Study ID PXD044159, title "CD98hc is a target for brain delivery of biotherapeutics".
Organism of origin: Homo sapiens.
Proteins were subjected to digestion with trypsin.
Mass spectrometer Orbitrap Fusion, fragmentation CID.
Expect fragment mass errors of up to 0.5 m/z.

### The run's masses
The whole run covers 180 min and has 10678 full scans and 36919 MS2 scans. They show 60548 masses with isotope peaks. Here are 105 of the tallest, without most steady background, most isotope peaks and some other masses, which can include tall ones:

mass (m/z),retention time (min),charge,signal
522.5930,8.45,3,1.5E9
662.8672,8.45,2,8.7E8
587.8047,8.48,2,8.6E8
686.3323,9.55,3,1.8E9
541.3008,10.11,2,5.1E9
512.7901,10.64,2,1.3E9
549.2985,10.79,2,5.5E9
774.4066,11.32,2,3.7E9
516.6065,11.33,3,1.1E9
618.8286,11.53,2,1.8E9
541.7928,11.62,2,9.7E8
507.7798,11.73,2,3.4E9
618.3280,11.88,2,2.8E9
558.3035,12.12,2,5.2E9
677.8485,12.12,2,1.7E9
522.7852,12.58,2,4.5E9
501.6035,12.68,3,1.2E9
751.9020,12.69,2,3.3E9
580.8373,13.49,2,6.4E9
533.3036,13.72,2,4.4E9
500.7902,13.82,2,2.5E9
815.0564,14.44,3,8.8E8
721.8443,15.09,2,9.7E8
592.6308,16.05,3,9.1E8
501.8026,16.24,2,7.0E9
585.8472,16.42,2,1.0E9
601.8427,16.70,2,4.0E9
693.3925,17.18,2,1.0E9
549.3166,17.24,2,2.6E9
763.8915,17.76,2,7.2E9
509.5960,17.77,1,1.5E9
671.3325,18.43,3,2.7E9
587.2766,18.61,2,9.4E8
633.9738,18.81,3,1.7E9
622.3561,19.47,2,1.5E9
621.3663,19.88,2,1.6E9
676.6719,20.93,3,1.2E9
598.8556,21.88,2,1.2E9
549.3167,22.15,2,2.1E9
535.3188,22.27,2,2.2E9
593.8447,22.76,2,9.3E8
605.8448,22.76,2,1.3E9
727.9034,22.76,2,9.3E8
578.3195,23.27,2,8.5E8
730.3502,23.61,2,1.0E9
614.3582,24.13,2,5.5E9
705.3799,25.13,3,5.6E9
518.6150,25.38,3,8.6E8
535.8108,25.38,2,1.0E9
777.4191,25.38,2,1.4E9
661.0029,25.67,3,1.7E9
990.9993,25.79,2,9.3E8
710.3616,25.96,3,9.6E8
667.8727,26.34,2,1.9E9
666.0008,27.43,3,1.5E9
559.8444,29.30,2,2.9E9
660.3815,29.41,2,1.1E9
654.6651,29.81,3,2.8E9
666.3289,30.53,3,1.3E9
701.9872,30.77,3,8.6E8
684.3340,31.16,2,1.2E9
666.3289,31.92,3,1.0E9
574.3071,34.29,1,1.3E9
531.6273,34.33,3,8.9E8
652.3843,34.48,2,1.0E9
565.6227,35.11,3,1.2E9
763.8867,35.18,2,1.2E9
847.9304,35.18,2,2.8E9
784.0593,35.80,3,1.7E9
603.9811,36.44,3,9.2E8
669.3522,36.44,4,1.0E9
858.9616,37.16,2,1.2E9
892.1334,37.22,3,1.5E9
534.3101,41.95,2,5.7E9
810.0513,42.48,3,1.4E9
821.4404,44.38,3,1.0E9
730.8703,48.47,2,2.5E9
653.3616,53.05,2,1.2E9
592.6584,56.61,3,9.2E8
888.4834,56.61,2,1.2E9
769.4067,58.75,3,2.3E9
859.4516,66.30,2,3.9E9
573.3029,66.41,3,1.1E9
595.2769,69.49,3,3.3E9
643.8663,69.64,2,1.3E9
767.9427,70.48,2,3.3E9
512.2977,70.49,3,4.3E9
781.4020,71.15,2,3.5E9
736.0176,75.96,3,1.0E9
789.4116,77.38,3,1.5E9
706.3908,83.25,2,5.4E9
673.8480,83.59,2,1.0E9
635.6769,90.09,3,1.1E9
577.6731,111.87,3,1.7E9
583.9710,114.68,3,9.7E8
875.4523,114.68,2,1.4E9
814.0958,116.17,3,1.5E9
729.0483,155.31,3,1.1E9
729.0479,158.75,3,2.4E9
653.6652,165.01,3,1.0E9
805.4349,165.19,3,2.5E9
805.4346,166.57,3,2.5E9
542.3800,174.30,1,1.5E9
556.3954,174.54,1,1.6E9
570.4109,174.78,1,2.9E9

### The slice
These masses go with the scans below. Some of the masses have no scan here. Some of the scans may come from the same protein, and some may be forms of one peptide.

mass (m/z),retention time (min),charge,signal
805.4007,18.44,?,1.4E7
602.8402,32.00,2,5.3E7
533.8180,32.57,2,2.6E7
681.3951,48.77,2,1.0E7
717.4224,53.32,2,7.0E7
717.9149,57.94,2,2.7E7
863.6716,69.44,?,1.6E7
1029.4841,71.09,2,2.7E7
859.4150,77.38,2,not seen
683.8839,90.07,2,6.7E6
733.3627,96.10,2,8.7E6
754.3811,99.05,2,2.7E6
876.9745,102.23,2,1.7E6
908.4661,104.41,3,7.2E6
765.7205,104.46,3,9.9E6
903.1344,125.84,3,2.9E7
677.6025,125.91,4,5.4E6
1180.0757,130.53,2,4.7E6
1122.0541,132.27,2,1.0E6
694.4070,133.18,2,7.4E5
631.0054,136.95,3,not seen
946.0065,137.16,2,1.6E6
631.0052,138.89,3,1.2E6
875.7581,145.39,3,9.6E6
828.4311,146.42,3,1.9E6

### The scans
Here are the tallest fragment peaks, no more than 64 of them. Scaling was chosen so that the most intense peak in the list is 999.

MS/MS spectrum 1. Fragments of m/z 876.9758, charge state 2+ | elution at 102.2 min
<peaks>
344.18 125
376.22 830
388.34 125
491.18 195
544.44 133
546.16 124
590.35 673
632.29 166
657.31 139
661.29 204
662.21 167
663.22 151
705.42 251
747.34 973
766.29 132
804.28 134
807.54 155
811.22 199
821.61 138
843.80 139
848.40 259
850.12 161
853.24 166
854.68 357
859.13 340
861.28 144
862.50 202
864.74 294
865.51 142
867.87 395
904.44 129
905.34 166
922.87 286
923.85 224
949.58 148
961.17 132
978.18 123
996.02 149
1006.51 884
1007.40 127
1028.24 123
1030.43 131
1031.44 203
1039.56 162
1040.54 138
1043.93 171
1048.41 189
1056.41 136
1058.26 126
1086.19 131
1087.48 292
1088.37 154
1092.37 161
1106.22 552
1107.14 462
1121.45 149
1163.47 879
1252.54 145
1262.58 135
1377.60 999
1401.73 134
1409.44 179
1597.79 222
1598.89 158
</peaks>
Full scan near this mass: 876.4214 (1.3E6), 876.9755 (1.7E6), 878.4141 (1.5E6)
Proposed peptide: [TMT6plex]-GTIMDTTVDVDK[TMT6plex]
P(correct): 99%
From: Dehydrogenase/reductase SDR family member 7B (DHRS7B, Q6IAN0)
Matched peaks: 376.22 = y_1, 491.18 = y_2, 590.35 = y_3, 705.42 = y_4, 804.28 = y_5, 905.34 = y_6, 1006.51 = y_7, 1121.45 = y_8, 1252.54 = y_9, 632.29 = b_4, 747.34 = b_5, 848.40 = b_6, 949.58 = b_7, 1048.41 = b_8, 1163.47 = b_9, 1262.58 = b_10, 1377.60 = b_11, 1030.43 = b_8-H2O, 867.87 = precursor-H2O++, 1007.40 = y_7 13C

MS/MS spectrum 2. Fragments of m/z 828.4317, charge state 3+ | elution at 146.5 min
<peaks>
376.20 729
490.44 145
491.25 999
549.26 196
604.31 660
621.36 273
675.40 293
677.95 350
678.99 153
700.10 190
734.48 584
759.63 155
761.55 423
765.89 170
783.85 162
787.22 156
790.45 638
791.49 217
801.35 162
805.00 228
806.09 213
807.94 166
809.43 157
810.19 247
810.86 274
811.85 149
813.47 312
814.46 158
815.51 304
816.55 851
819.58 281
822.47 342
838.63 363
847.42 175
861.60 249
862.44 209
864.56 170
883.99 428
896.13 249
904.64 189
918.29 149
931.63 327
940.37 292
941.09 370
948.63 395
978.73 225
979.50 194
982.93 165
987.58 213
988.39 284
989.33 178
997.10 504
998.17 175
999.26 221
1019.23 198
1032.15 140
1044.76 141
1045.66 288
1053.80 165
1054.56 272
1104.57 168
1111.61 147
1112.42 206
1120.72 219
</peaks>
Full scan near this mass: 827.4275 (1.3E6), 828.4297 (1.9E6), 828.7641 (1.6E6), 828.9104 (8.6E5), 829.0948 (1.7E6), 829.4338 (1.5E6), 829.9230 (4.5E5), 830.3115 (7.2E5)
Proposed peptide: QDNTEELWLLHSNIDAIDK[TMT6plex]
P(correct): 90%
From: Myotubularin-related protein 9 (MTMR9, Q96QG7)
Matched peaks: 376.20 = y_1, 491.25 = y_2, 604.31 = y_3, 675.40 = y_4, 790.45 = y_5, 1104.57 = y_8, 621.36 = y_9++, 677.95 = y_10++, 734.48 = y_11++, 883.99 = y_13++, 948.63 = y_14++, 1120.72 = y_17++, 847.42 = b_14++, 940.37 = b_16++, 997.10 = b_17++, 1054.56 = b_18++ or y_16-H2O++, 822.47 = precursor-H2O+++, 791.49 = y_5 13C

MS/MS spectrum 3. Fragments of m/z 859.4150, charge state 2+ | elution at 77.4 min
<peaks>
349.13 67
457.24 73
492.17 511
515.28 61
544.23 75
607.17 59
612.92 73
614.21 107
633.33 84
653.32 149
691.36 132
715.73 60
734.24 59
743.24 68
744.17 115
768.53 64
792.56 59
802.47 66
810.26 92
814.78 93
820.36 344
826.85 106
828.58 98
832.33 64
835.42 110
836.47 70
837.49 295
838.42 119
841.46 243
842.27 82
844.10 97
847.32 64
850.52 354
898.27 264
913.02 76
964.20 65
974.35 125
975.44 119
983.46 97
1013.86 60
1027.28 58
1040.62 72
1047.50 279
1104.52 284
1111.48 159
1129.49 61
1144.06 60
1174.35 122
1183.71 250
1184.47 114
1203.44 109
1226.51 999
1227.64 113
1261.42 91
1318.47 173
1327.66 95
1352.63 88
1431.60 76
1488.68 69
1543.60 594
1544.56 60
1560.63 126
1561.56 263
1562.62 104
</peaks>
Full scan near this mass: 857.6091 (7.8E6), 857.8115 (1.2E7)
Proposed peptide: [TMT6plex]-GLGSFEYQDTTDR
P(correct): 99%
From: Protein bassoon (BSN, Q9UPA5)
Matched peaks: 492.17 = y_4, 607.17 = y_5, 898.27 = y_7, 1027.28 = y_8, 1174.35 = y_9, 1261.42 = y_10, 1318.47 = y_11, 1431.60 = y_12, 457.24 = b_3, 544.23 = b_4, 691.36 = b_5, 820.36 = b_6, 983.46 = b_7, 1111.48 = b_8, 1226.51 = b_9, 1327.66 = b_10, 1543.60 = b_12, 802.47 = b_6-H2O, 850.52 = precursor-H2O++, 1227.64 = b_9 13C, 1544.56 = b_12 13C

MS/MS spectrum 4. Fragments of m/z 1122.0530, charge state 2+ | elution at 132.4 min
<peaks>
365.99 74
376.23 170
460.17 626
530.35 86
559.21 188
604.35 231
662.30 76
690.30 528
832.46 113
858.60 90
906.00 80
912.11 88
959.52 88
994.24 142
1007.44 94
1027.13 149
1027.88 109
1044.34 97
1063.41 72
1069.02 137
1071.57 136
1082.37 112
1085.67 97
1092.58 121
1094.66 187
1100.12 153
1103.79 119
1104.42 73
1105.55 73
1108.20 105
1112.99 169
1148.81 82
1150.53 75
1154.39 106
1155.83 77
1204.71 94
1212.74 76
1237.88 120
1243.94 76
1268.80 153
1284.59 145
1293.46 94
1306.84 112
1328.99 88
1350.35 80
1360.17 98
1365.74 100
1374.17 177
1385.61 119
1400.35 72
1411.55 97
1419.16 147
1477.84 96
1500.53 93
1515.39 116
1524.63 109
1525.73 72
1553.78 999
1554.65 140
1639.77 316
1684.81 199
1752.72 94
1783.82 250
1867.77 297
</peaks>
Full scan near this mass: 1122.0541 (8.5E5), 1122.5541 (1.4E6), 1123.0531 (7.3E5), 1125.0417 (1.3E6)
Proposed peptide: [TMT6plex]-DDVMPATYC[Carbamidomethyl]EIDLDK[TMT6plex]
P(correct): 99%
From: Transmembrane 9 superfamily member 3 (TM9SF3, Q9HD45)
Matched peaks: 376.23 = y_1, 604.35 = y_3, 832.46 = y_5, 1284.59 = y_8, 1385.61 = y_9, 1553.78 = y_11, 1684.81 = y_12, 1783.82 = y_13, 460.17 = b_2, 559.21 = b_3, 690.30 = b_4, 959.52 = b_7, 1411.55 = b_10, 1524.63 = b_11, 1639.77 = b_12, 1752.72 = b_13, 1867.77 = b_14, 1105.55 = b_8-NH3, 662.30 = a_4, 1112.99 = precursor-H2O++, 1525.73 = b_11 13C, 1554.65 = y_11 13C

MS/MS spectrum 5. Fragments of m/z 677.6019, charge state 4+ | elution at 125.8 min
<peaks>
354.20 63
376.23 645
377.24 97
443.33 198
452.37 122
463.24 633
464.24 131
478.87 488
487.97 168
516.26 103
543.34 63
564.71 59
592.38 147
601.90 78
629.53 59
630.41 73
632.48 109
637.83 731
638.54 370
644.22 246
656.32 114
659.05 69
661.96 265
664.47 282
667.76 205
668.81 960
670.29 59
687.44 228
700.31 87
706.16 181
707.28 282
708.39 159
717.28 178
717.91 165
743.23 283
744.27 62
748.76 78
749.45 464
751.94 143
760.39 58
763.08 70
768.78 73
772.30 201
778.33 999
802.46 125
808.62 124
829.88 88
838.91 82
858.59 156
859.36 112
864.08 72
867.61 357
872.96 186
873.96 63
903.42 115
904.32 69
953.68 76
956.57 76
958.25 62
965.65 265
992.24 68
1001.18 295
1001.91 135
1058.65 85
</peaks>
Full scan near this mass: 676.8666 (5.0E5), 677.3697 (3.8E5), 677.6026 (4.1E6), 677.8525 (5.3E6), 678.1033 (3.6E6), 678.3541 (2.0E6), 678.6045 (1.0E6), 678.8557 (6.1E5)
Proposed peptide: [TMT6plex]-LVTMQTAGNEVELENAADESK[TMT6plex]
P(correct): 99%
From: ATP-dependent translocase ABCB1 (ABCB1, P08183)
Matched peaks: 376.23 = y_1, 463.24 = y_2, 592.38 = y_3, 707.28 = y_4, 354.20 = y_4++, 778.33 = y_5, 667.76 = y_10++, 717.28 = y_11++, 838.91 = y_13++, 867.61 = y_14++, 953.68 = y_16++, 543.34 = b_3, 802.46 = b_5, 903.42 = b_6, 637.83 = b_10++, 687.44 = b_11++, 751.94 = b_12++, 808.62 = b_13++, 872.96 = b_14++, 965.65 = b_16++, 1001.18 = b_17++, 1058.65 = b_18++, 760.39 = y_5-H2O, 656.32 = b_4-H2O, 864.08 = b_14-H2O++, 377.24 = y_1 13C, 464.24 = y_2 13C, 708.39 = y_4 13C, 904.32 = b_6 13C

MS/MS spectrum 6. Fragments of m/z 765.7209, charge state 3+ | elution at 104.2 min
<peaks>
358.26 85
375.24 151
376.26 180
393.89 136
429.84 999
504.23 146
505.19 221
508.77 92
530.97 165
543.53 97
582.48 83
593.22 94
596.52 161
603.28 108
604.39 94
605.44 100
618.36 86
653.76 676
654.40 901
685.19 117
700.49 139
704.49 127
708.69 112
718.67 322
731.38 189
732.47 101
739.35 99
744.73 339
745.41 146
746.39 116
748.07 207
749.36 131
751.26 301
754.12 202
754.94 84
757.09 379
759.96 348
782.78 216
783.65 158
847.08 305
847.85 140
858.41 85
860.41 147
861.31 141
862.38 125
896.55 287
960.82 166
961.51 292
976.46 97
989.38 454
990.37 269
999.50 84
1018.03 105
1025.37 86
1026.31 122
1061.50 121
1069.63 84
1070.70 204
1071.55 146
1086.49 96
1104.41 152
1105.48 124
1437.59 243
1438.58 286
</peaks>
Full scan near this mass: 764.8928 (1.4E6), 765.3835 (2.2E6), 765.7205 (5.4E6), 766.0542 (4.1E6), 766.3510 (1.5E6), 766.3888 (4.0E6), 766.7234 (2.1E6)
Proposed peptide: [TMT6plex]-FRPIDTTMDEEQVELSR
P(correct): 99%
From: Calcineurin B homologous protein 3 (TESC, Q96BS2)
Matched peaks: 375.24 = y_3, 504.23 = y_4, 603.28 = y_5, 731.38 = y_6, 860.41 = y_7, 989.38 = y_8, 1104.41 = y_9, 618.36 = y_10++, 1437.59 = y_12, 858.41 = b_5, 429.84 = b_5++, 530.97 = b_7++, 596.52 = b_8++, 653.76 = b_9++, 718.67 = b_10++, 782.78 = b_11++, 847.08 = b_12++, 896.55 = b_13++, 960.82 = b_14++, 1061.50 = b_16++, 358.26 = y_3-NH3, 759.96 = precursor-H2O+++, 732.47 = y_6 13C, 990.37 = y_8 13C, 1105.48 = y_9 13C

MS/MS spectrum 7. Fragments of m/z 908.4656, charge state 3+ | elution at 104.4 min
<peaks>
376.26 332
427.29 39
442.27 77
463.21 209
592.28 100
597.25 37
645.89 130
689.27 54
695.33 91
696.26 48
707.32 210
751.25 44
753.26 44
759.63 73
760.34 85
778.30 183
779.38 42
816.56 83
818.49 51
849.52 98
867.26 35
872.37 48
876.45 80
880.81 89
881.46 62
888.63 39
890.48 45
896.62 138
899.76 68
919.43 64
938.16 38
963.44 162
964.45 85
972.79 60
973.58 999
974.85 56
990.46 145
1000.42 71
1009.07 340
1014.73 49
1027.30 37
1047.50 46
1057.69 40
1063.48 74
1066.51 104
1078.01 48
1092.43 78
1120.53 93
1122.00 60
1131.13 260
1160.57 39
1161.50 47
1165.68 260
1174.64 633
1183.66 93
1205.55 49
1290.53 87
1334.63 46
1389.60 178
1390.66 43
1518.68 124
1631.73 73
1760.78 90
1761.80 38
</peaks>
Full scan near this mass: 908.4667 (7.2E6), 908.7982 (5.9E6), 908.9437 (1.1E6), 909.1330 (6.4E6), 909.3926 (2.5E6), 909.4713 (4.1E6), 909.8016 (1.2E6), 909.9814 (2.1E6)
Compared with scan 5, the neutral mass is about 16.00 Da heavier. Recurring here: that scan's y_1, y_2, y_3, y_4, y_5 and y_14++. Moved by the same mass, divided by the ion's charge: that scan's b_5 to 818.49, b_6 to 919.43, b_10++ to 645.89, b_11++ to 695.33, b_13++ to 816.56.
Proposed peptide: [TMT6plex]-LVTM[Oxidation]QTAGNEVELENAADESK[TMT6plex]
P(correct): 99%
From: ATP-dependent translocase ABCB1 (ABCB1, P08183)
Matched peaks: 376.26 = y_1, 463.21 = y_2, 592.28 = y_3, 707.32 = y_4, 778.30 = y_5, 849.52 = y_6, 963.44 = y_7, 1092.43 = y_8, 1205.55 = y_9, 1334.63 = y_10, 867.26 = y_14++, 442.27 = b_2, 818.49 = b_5, 919.43 = b_6, 990.46 = b_7, 1047.50 = b_8, 1161.50 = b_9, 1290.53 = b_10, 645.89 = b_10++, 1389.60 = b_11, 695.33 = b_11++, 1518.68 = b_12, 1631.73 = b_13, 816.56 = b_13++, 1760.78 = b_14, 880.81 = b_14++, 973.58 = b_16++, 1009.07 = b_17++, 1066.51 = b_18++, 1131.13 = b_19++, 1174.64 = b_20++, 689.27 = y_4-H2O, 1122.00 = b_19-H2O++, 1165.68 = b_20-H2O++, 760.34 = y_5-H2O or b_12++, 779.38 = y_5 13C, 964.45 = y_7 13C, 1390.66 = b_11 13C, 1761.80 = b_14 13C

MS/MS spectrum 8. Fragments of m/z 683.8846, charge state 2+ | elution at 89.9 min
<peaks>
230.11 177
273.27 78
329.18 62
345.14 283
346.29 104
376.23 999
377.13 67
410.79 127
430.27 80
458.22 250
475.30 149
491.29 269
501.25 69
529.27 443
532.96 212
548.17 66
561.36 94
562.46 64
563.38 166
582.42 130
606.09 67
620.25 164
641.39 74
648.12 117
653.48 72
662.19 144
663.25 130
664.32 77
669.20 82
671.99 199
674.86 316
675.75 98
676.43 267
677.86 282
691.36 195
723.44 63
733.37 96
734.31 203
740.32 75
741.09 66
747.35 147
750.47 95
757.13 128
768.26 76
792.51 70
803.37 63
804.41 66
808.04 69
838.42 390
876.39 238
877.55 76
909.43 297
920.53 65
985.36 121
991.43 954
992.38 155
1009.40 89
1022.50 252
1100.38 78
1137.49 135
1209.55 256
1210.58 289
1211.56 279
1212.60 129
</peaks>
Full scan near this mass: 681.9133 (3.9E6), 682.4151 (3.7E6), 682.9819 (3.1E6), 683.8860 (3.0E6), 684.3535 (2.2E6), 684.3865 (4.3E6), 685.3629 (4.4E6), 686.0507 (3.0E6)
Proposed peptide: [TMT6plex]-DLAFAEDK[TMT6plex]
P(correct): 99%
From: Protein bassoon (BSN, Q9UPA5)
Matched peaks: 376.23 = y_1, 491.29 = y_2, 620.25 = y_3, 691.36 = y_4, 838.42 = y_5, 909.43 = y_6, 1022.50 = y_7, 345.14 = b_1, 458.22 = b_2, 529.27 = b_3, 676.43 = b_4, 747.35 = b_5, 876.39 = b_6, 991.43 = b_7, 430.27 = a_2, 501.25 = a_3, 674.86 = precursor-H2O++, 377.13 = y_1 13C, 877.55 = b_6 13C, 992.38 = b_7 13C

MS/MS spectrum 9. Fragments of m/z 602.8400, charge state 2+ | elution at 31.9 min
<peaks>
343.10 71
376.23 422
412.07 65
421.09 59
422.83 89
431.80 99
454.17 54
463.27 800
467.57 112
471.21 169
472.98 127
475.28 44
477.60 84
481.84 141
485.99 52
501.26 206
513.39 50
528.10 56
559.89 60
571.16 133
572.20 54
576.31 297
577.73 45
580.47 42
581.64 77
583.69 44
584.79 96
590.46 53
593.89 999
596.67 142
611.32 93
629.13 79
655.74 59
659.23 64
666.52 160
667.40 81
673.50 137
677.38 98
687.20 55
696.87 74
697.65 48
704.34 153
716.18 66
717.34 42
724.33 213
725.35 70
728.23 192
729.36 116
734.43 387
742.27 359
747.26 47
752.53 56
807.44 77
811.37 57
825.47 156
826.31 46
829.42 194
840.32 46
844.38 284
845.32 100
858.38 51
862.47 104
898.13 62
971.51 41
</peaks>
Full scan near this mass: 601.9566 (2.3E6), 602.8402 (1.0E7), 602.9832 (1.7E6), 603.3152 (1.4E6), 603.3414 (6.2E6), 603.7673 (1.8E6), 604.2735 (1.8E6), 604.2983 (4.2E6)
Proposed peptide: GVDAQGTLSK[TMT6plex]
P(correct): 99%
From: Myelin basic protein (MBP, P02686)
Matched peaks: 376.23 = y_1, 463.27 = y_2, 576.31 = y_3, 677.38 = y_4, 734.43 = y_5, 862.47 = y_6, 431.80 = y_6++, 343.10 = b_4, 471.21 = b_5, 742.27 = b_8, 829.42 = b_9, 454.17 = b_5-NH3, 611.32 = b_7-H2O, 724.33 = b_8-H2O, 811.37 = b_9-H2O, 593.89 = precursor-H2O++

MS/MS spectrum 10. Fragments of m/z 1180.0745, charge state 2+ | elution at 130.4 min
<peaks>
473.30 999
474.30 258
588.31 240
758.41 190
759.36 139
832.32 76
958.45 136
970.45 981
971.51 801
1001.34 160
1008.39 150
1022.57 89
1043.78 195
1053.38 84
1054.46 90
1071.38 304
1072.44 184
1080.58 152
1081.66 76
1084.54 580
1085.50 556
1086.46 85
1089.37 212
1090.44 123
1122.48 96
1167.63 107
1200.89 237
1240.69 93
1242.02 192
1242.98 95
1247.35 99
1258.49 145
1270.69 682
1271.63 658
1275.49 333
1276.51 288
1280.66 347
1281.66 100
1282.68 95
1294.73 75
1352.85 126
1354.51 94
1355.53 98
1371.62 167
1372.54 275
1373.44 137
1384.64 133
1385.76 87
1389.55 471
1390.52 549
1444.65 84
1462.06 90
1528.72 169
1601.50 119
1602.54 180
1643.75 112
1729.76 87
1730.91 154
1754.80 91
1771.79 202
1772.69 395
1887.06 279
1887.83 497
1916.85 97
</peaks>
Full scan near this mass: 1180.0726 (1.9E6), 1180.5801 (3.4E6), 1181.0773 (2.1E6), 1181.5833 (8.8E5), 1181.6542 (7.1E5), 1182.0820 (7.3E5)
Proposed peptide: C[Carbamidomethyl]IAVGESDGSIWNPDGIDPK[TMT6plex]
P(correct): 99%
From: Glutamate dehydrogenase 1, mitochondrial (GLUD1, P00367) (or a close relative)
Matched peaks: 473.30 = y_2, 588.31 = y_3, 758.41 = y_5, 970.45 = y_7, 1084.54 = y_8, 1270.69 = y_9, 1729.76 = y_14, 832.32 = b_8, 1089.37 = b_11, 1275.49 = b_12, 1389.55 = b_13, 1601.50 = b_15, 1771.79 = b_17, 1071.38 = b_11-H2O, 1371.62 = b_13-H2O, 1372.54 = b_13-NH3, 1754.80 = b_17-NH3, 958.45 = y_16++ or b_10-H2O, 474.30 = y_2 13C, 1072.44 = b_11-H2O 13C, 1090.44 = b_11 13C, 1271.63 = y_9 13C, 1276.51 = b_12 13C, 1373.44 = b_13-NH3 13C

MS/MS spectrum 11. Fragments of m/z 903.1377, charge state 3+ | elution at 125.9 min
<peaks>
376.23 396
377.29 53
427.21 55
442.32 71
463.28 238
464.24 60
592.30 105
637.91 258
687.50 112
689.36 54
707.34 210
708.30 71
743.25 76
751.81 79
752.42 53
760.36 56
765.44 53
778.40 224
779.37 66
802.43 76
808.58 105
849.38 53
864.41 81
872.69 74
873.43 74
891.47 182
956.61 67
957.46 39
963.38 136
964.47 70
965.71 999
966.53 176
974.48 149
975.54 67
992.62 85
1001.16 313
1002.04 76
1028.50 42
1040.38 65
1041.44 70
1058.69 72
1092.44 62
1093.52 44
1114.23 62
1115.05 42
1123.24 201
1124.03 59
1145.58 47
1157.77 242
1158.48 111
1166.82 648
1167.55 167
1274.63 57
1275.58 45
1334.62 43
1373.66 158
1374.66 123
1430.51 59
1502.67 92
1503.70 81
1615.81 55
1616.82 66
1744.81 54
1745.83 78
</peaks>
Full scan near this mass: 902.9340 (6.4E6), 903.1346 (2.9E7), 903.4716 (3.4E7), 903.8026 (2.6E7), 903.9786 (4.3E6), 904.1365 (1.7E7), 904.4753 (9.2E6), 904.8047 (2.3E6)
Same neutral mass as scan 5, in a different charge state and at about the same time. Shared peaks include scan 5's b_16++, b_17++, b_18++, y_1, y_2, y_3, y_4 and y_5.
Proposed peptide: [TMT6plex]-LVTMQTAGNEVELENAADESK[TMT6plex]
P(correct): 99%
From: ATP-dependent translocase ABCB1 (ABCB1, P08183)
Matched peaks: 376.23 = y_1, 463.28 = y_2, 592.30 = y_3, 707.34 = y_4, 778.40 = y_5, 849.38 = y_6, 963.38 = y_7, 1092.44 = y_8, 1334.62 = y_10, 442.32 = b_2, 802.43 = b_5, 974.48 = b_7, 1145.58 = b_9, 1274.63 = b_10, 637.91 = b_10++, 1373.66 = b_11, 687.50 = b_11++, 1502.67 = b_12, 751.81 = b_12++, 1615.81 = b_13, 808.58 = b_13++, 1744.81 = b_14, 965.71 = b_16++, 1001.16 = b_17++, 1058.69 = b_18++, 1123.24 = b_19++, 1166.82 = b_20++, 689.36 = y_4-H2O, 760.36 = y_5-H2O, 1157.77 = b_20-H2O++, 864.41 = b_14-H2O++ or b_14-NH3++, 377.29 = y_1 13C, 464.24 = y_2 13C, 779.37 = y_5 13C, 964.47 = y_7 13C, 975.54 = b_7 13C, 1093.52 = y_8 13C, 1275.58 = b_10 13C, 1374.66 = b_11 13C, 1503.70 = b_12 13C, 1616.82 = b_13 13C

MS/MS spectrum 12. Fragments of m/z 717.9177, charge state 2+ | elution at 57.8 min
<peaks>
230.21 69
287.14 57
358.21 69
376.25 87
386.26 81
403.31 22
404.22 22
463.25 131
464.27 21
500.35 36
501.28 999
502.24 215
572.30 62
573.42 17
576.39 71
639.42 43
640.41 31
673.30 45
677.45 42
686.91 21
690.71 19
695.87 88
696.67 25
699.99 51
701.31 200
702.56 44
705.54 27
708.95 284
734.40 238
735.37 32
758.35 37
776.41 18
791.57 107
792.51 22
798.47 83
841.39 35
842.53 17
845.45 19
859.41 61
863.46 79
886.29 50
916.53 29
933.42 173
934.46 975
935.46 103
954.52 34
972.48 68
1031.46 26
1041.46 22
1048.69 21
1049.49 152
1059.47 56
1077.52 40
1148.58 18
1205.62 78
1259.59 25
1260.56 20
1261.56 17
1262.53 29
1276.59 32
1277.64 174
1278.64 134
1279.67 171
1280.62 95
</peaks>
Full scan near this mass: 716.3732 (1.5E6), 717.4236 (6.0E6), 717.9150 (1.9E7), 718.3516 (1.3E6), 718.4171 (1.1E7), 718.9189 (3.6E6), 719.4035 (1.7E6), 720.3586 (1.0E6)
Against scan 9, the neutral mass is about 230.16 Da heavier. The peaks in common include scan 9's y_1, y_2, y_3, y_4 and y_5. Shifted by that mass: scan 9's b_5 to 701.31, b_8 to 972.48, b_9 to 1059.47.
Proposed peptide: [TMT6plex]-GVDAQ[Deamidated]GTLSK[TMT6plex]
P(correct): 99%
From: Myelin basic protein (MBP, P02686)
Matched peaks: 376.25 = y_1, 463.25 = y_2, 576.39 = y_3, 677.45 = y_4, 734.40 = y_5, 863.46 = y_6, 934.46 = y_7, 1049.49 = y_8, 1148.58 = y_9, 287.14 = b_1, 386.26 = b_2, 501.28 = b_3, 572.30 = b_4, 701.31 = b_5, 758.35 = b_6, 859.41 = b_7, 972.48 = b_8, 1059.47 = b_9, 845.45 = y_6-H2O, 916.53 = y_7-H2O, 841.39 = b_7-H2O, 954.52 = b_8-H2O, 1041.46 = b_9-H2O, 673.30 = a_5, 708.95 = precursor-H2O++, 464.27 = y_2 13C, 502.24 = b_3 13C, 573.42 = b_4 13C, 735.37 = y_5 13C, 842.53 = b_7-H2O 13C, 935.46 = y_7 13C

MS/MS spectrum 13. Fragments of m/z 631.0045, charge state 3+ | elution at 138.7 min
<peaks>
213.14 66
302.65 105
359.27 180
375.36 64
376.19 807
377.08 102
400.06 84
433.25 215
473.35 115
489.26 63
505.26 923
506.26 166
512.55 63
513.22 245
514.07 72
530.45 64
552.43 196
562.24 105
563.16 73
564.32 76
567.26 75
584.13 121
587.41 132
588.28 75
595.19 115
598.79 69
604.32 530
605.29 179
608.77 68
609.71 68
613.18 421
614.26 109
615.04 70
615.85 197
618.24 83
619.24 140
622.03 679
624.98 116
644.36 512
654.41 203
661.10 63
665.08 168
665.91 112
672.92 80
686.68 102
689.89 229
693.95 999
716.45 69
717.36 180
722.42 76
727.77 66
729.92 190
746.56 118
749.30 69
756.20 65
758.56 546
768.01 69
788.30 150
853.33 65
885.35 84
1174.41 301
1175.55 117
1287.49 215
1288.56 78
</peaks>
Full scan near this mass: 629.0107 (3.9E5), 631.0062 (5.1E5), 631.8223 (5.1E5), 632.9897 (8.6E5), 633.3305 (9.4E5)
Proposed peptide: NADVIAGFDDGVIVEK[TMT6plex]
P(correct): 99%
From: ATP-dependent translocase ABCB1 (ABCB1, P08183)
Matched peaks: 376.19 = y_1, 505.26 = y_2, 604.32 = y_3, 302.65 = y_3++, 717.36 = y_4, 552.43 = y_8++, 654.41 = y_10++, 689.89 = y_11++, 746.56 = y_12++, 853.33 = y_14++, 400.06 = b_4, 513.22 = b_5, 584.13 = b_6, 788.30 = b_8, 1174.41 = b_12, 1287.49 = b_13, 644.36 = b_13++, 693.95 = b_14++, 758.56 = b_15++, 567.26 = b_6-NH3, 885.35 = b_9-H2O, 749.30 = b_15-H2O++, 624.98 = precursor-H2O+++, 377.08 = y_1 13C, 506.26 = y_2 13C, 514.07 = b_5 13C, 605.29 = y_3 13C, 1175.55 = b_12 13C, 1288.56 = b_13 13C

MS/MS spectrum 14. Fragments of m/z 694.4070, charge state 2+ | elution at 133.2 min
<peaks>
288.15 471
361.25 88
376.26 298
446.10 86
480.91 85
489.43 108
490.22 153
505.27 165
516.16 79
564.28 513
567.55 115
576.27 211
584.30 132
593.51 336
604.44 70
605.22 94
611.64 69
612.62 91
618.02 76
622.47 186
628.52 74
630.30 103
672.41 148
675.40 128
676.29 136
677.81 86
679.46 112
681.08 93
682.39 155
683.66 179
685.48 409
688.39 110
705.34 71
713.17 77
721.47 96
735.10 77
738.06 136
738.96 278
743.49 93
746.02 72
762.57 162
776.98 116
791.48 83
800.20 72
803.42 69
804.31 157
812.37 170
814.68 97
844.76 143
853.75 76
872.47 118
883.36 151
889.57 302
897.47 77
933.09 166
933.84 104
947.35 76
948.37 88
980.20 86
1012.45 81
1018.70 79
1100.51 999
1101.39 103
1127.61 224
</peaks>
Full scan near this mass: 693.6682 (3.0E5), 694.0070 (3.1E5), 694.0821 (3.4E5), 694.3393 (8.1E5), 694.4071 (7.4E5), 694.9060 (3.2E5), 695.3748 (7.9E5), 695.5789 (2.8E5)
Proposed peptide: M[Oxidation]LPLLEVAEK[TMT6plex]
P(correct): 99%
From: Olfactomedin-like protein 3 (OLFML3, Q9NRN5)
Matched peaks: 376.26 = y_1, 505.27 = y_2, 576.27 = y_3, 675.40 = y_4, 804.31 = y_5, 1127.61 = y_8, 564.28 = y_8++, 584.30 = b_5, 713.17 = b_6, 812.37 = b_7, 883.36 = b_8, 1012.45 = b_9, 685.48 = precursor-H2O++

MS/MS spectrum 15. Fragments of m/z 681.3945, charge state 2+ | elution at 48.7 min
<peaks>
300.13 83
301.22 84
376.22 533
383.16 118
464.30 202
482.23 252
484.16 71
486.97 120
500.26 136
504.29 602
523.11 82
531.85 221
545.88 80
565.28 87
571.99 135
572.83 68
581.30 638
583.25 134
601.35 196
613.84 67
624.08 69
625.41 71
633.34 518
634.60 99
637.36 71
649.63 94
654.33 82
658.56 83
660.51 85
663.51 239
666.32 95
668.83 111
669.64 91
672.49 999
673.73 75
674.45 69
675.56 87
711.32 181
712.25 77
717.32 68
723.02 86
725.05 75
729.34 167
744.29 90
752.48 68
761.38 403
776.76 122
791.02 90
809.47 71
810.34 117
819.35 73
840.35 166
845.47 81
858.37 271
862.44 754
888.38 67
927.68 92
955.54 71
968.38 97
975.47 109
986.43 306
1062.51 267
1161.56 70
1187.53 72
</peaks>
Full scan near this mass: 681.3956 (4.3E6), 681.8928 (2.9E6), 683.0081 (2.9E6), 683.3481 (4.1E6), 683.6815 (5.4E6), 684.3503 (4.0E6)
Proposed peptide: TVVSLTQEQK[TMT6plex]
P(correct): 99%
From: ATP-dependent translocase ABCB1 (ABCB1, P08183)
Matched peaks: 376.22 = y_1, 504.29 = y_2, 633.34 = y_3, 761.38 = y_4, 862.44 = y_5, 975.47 = y_6, 1062.51 = y_7, 531.85 = y_7++, 1161.56 = y_8, 581.30 = y_8++, 300.13 = b_3, 500.26 = b_5, 601.35 = b_6, 729.34 = b_7, 858.37 = b_8, 986.43 = b_9, 482.23 = b_5-H2O, 583.25 = b_6-H2O, 711.32 = b_7-H2O, 840.35 = b_8-H2O, 968.38 = b_9-H2O, 672.49 = precursor-H2O++

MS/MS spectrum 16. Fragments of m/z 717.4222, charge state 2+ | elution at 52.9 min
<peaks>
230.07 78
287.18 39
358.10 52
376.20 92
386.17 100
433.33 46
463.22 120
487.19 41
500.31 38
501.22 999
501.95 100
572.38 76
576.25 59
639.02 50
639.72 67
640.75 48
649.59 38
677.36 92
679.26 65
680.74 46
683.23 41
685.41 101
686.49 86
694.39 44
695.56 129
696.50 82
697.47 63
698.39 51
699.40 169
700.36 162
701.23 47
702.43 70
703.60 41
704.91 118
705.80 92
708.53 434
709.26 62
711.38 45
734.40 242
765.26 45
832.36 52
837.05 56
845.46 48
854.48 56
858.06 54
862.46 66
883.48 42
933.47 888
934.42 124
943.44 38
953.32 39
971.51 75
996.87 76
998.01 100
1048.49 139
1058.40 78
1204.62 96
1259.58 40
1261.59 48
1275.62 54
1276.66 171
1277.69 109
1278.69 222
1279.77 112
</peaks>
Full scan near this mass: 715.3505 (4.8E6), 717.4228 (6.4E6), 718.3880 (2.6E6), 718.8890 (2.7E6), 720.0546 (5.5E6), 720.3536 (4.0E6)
Compared with scan 9, the neutral mass is about 229.16 Da heavier. Recurring here: that scan's y_1, y_2, y_3, y_4, y_5 and y_6. Shifted by that mass: scan 9's b_4 to 572.38, b_5 to 700.36, b_8 to 971.51, b_9 to 1058.40.
Proposed peptide: [TMT6plex]-GVDAQGTLSK[TMT6plex]
P(correct): 99%
From: Myelin basic protein (MBP, P02686)
Matched peaks: 376.20 = y_1, 463.22 = y_2, 576.25 = y_3, 677.36 = y_4, 734.40 = y_5, 862.46 = y_6, 933.47 = y_7, 1048.49 = y_8, 287.18 = b_1, 386.17 = b_2, 501.22 = b_3, 572.38 = b_4, 700.36 = b_5, 971.51 = b_8, 1058.40 = b_9, 845.46 = y_6-NH3, 683.23 = b_5-NH3, 943.44 = a_8, 708.53 = precursor-H2O++, 701.23 = b_5 13C, 934.42 = y_7 13C

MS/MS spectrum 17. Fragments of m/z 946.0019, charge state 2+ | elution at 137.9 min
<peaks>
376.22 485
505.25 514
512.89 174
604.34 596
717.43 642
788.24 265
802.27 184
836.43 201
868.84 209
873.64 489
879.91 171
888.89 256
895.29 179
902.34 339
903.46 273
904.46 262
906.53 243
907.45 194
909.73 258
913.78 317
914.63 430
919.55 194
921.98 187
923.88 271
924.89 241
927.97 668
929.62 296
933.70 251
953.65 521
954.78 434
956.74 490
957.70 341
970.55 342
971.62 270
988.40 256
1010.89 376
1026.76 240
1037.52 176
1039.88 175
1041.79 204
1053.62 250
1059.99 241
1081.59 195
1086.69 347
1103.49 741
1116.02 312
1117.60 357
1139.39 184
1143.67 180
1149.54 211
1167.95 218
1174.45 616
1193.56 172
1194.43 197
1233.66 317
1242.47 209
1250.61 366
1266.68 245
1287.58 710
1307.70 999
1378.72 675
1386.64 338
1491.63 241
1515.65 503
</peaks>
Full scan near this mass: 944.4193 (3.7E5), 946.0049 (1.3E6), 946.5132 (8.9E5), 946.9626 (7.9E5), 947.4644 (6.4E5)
The same neutral mass as scan 13, at another charge. The peaks in common include that scan's b_8, b_12, b_13, y_1, y_2, y_3 and y_4.
Proposed peptide: NADVIAGFDDGVIVEK[TMT6plex]
P(correct): 99%
From: ATP-dependent translocase ABCB1 (ABCB1, P08183)
Matched peaks: 376.22 = y_1, 505.25 = y_2, 604.34 = y_3, 717.43 = y_4, 873.64 = y_6, 988.40 = y_7, 1103.49 = y_8, 1250.61 = y_9, 1307.70 = y_10, 1378.72 = y_11, 1491.63 = y_12, 888.89 = y_15++, 788.24 = b_8, 1174.45 = b_12, 1287.58 = b_13, 1386.64 = b_14, 1515.65 = b_15, 879.91 = y_15-H2O++

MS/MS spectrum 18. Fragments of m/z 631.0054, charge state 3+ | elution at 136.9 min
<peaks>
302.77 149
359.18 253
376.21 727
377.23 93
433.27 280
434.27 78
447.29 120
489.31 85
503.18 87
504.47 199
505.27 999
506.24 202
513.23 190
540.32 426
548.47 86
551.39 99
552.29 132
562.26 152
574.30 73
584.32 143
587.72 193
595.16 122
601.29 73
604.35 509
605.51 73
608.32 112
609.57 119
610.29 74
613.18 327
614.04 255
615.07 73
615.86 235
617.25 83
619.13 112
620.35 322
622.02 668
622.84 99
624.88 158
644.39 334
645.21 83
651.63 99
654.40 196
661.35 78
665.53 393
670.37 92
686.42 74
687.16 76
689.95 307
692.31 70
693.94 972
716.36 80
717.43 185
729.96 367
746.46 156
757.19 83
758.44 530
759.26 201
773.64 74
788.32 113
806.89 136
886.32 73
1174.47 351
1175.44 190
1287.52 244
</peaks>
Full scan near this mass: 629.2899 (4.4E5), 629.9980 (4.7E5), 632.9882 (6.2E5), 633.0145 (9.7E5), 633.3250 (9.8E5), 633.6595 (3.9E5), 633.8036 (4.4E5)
The same precursor as scan 13, but 2 min earlier. The peaks in common include that scan's y_2, y_3, y_3++, y_4, y_8++, y_10++, y_11++ and y_12++.
Proposed peptide: NADVIAGFDDGVIVEK[TMT6plex]
P(correct): 99%
From: ATP-dependent translocase ABCB1 (ABCB1, P08183)
Matched peaks: 376.21 = y_1, 505.27 = y_2, 604.35 = y_3, 302.77 = y_3++, 717.43 = y_4, 552.29 = y_8++, 654.40 = y_10++, 689.95 = y_11++, 746.46 = y_12++, 513.23 = b_5, 584.32 = b_6, 788.32 = b_8, 1174.47 = b_12, 587.72 = b_12++, 1287.52 = b_13, 644.39 = b_13++, 693.94 = b_14++, 758.44 = b_15++, 886.32 = b_9-NH3, 359.18 = y_1-NH3 or y_4++, 377.23 = y_1 13C, 506.24 = y_2 13C, 605.51 = y_3 13C, 1175.44 = b_12 13C

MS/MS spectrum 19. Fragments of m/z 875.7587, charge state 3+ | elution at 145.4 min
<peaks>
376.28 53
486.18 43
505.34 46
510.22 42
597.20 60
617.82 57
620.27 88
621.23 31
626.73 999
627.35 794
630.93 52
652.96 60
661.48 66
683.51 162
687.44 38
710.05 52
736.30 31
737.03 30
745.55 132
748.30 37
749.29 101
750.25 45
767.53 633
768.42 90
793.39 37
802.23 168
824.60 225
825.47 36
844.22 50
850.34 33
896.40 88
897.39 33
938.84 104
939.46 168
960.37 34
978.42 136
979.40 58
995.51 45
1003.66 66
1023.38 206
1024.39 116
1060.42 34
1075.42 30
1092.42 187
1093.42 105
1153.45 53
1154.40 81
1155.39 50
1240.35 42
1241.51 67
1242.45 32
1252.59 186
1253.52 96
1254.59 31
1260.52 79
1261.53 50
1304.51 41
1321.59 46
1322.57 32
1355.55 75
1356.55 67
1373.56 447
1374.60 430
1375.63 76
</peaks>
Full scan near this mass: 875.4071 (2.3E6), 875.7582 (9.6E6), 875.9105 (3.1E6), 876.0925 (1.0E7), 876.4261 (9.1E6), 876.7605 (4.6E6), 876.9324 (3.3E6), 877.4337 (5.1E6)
Proposed peptide: EVDYLETQNPALPC[Carbamidomethyl]VEFDEK[TMT6plex]
P(correct): 99%
From: Olfactomedin-like protein 3 (OLFML3, Q9NRN5)
Matched peaks: 376.28 = y_1, 505.34 = y_2, 896.40 = y_5, 995.51 = y_6, 1252.59 = y_8, 626.73 = y_8++, 683.51 = y_9++, 767.53 = y_11++, 824.60 = y_12++, 939.46 = y_14++, 749.29 = b_6, 850.34 = b_7, 978.42 = b_8, 1092.42 = b_9, 1260.52 = b_11, 630.93 = b_11++, 1373.56 = b_12, 687.44 = b_12++, 960.37 = b_8-H2O, 1075.42 = b_9-NH3, 620.27 = y_3 or b_5, 750.25 = b_6 13C, 897.39 = y_5 13C, 979.40 = b_8 13C, 1093.42 = b_9 13C, 1253.52 = y_8 13C, 1261.53 = b_11 13C, 1374.60 = b_12 13C

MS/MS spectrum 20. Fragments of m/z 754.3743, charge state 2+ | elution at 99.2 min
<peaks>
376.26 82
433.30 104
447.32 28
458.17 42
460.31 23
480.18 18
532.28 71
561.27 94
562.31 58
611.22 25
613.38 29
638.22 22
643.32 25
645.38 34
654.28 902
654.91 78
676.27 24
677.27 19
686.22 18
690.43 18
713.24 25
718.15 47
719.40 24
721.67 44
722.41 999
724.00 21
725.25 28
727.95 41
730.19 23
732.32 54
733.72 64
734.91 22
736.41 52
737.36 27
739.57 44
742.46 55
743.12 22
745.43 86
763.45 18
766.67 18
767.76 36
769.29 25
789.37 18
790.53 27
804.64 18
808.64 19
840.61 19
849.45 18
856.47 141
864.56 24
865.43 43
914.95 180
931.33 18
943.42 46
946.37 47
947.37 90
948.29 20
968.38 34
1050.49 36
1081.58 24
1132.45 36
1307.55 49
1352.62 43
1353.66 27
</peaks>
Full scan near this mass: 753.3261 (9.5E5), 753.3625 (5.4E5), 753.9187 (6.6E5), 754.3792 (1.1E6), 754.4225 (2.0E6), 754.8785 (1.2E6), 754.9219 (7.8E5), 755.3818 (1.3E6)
Proposed peptide: M[Oxidation]DLEGDRNGGAK[TMT6plex]
P(correct): 35%
Not ruled out: anything else 65%
From: ATP-dependent translocase ABCB1 (ABCB1, P08183), if the peptide is right
Matched peaks: 447.32 = y_2, 561.27 = y_4, 946.37 = y_7, 947.37 = b_8, 376.26 = y_1 or b_3, 745.43 = precursor-H2O++, 948.29 = b_8 13C

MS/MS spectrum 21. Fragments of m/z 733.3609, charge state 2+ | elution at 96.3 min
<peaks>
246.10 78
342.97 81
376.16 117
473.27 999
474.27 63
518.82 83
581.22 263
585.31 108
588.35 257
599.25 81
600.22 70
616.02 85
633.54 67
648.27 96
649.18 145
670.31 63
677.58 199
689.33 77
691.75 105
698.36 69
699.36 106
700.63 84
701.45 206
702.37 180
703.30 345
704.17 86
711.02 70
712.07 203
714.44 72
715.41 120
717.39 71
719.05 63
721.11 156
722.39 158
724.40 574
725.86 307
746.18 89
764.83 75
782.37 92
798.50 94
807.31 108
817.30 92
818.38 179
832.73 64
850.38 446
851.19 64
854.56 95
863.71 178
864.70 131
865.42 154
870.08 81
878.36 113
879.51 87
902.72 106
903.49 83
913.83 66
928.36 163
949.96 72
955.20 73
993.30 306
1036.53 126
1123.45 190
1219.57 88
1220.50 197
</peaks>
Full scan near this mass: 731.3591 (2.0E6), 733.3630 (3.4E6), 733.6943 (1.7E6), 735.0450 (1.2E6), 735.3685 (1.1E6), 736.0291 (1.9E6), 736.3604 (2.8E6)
Proposed peptide: QDVSWFDDPK[TMT6plex]
P(correct): 99%
From: ATP-dependent translocase ABCB1 (ABCB1, P08183)
Matched peaks: 376.16 = y_1, 473.27 = y_2, 588.35 = y_3, 703.30 = y_4, 850.38 = y_5, 1036.53 = y_6, 518.82 = y_6++, 1123.45 = y_7, 342.97 = b_3, 878.36 = b_7, 993.30 = b_8, 599.25 = b_5-NH3, 746.18 = b_6-NH3, 724.40 = precursor-H2O++, 474.27 = y_2 13C, 704.17 = y_4 13C, 851.19 = y_5 13C

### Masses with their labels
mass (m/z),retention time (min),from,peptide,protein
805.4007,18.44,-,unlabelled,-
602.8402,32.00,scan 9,GVDAQGTLSK[TMT6plex],MBP
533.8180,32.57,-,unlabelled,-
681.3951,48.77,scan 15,TVVSLTQEQK[TMT6plex],ABCB1
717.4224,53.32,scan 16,[TMT6plex]-GVDAQGTLSK[TMT6plex],MBP
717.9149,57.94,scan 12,[TMT6plex]-GVDAQ[Deamidated]GTLSK[TMT6plex],MBP
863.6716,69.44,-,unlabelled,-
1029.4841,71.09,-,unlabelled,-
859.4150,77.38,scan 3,[TMT6plex]-GLGSFEYQDTTDR,BSN
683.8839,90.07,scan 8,[TMT6plex]-DLAFAEDK[TMT6plex],BSN
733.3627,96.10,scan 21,QDVSWFDDPK[TMT6plex],ABCB1
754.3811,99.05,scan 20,M[Oxidation]DLEGDRNGGAK[TMT6plex] (only a guess),"ABCB1, if the peptide is right"
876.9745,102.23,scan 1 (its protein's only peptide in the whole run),[TMT6plex]-GTIMDTTVDVDK[TMT6plex],DHRS7B (rests on one peptide)
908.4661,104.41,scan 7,[TMT6plex]-LVTM[Oxidation]QTAGNEVELENAADESK[TMT6plex],ABCB1
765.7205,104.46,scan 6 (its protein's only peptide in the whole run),[TMT6plex]-FRPIDTTMDEEQVELSR,TESC (rests on one peptide)
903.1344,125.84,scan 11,[TMT6plex]-LVTMQTAGNEVELENAADESK[TMT6plex],ABCB1
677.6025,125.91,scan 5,[TMT6plex]-LVTMQTAGNEVELENAADESK[TMT6plex],ABCB1
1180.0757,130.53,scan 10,C[Carbamidomethyl]IAVGESDGSIWNPDGIDPK[TMT6plex],GLUD1 (or a close relative)
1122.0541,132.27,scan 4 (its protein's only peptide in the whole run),[TMT6plex]-DDVMPATYC[Carbamidomethyl]EIDLDK[TMT6plex],TM9SF3 (rests on one peptide)
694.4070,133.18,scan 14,M[Oxidation]LPLLEVAEK[TMT6plex],OLFML3
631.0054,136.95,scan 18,NADVIAGFDDGVIVEK[TMT6plex],ABCB1
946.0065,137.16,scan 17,NADVIAGFDDGVIVEK[TMT6plex],ABCB1
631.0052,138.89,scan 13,NADVIAGFDDGVIVEK[TMT6plex],ABCB1
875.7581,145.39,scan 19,EVDYLETQNPALPC[Carbamidomethyl]VEFDEK[TMT6plex],OLFML3
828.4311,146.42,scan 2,QDNTEELWLLHSNIDAIDK[TMT6plex],MTMR9

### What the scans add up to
- Scans 3 and 8: 2 peptides of Protein bassoon (BSN, Q9UPA5). These scans cover residues 1223-1235 and 1277-1284 of its 3926 residues.
- Scans 5, 7, 11, 13, 15, 17, 18 and 21: 4 peptides of ATP-dependent translocase ABCB1 (ABCB1, P08183). These scans cover residues 594-609, 625-645, 799-808 and 906-915 of its 1280 residues. Scan 20 may belong here too.
- Scans 14 and 19: 2 peptides of Olfactomedin-like protein 3 (OLFML3, Q9NRN5). These scans cover residues 62-71 and 93-112 of its 406 residues.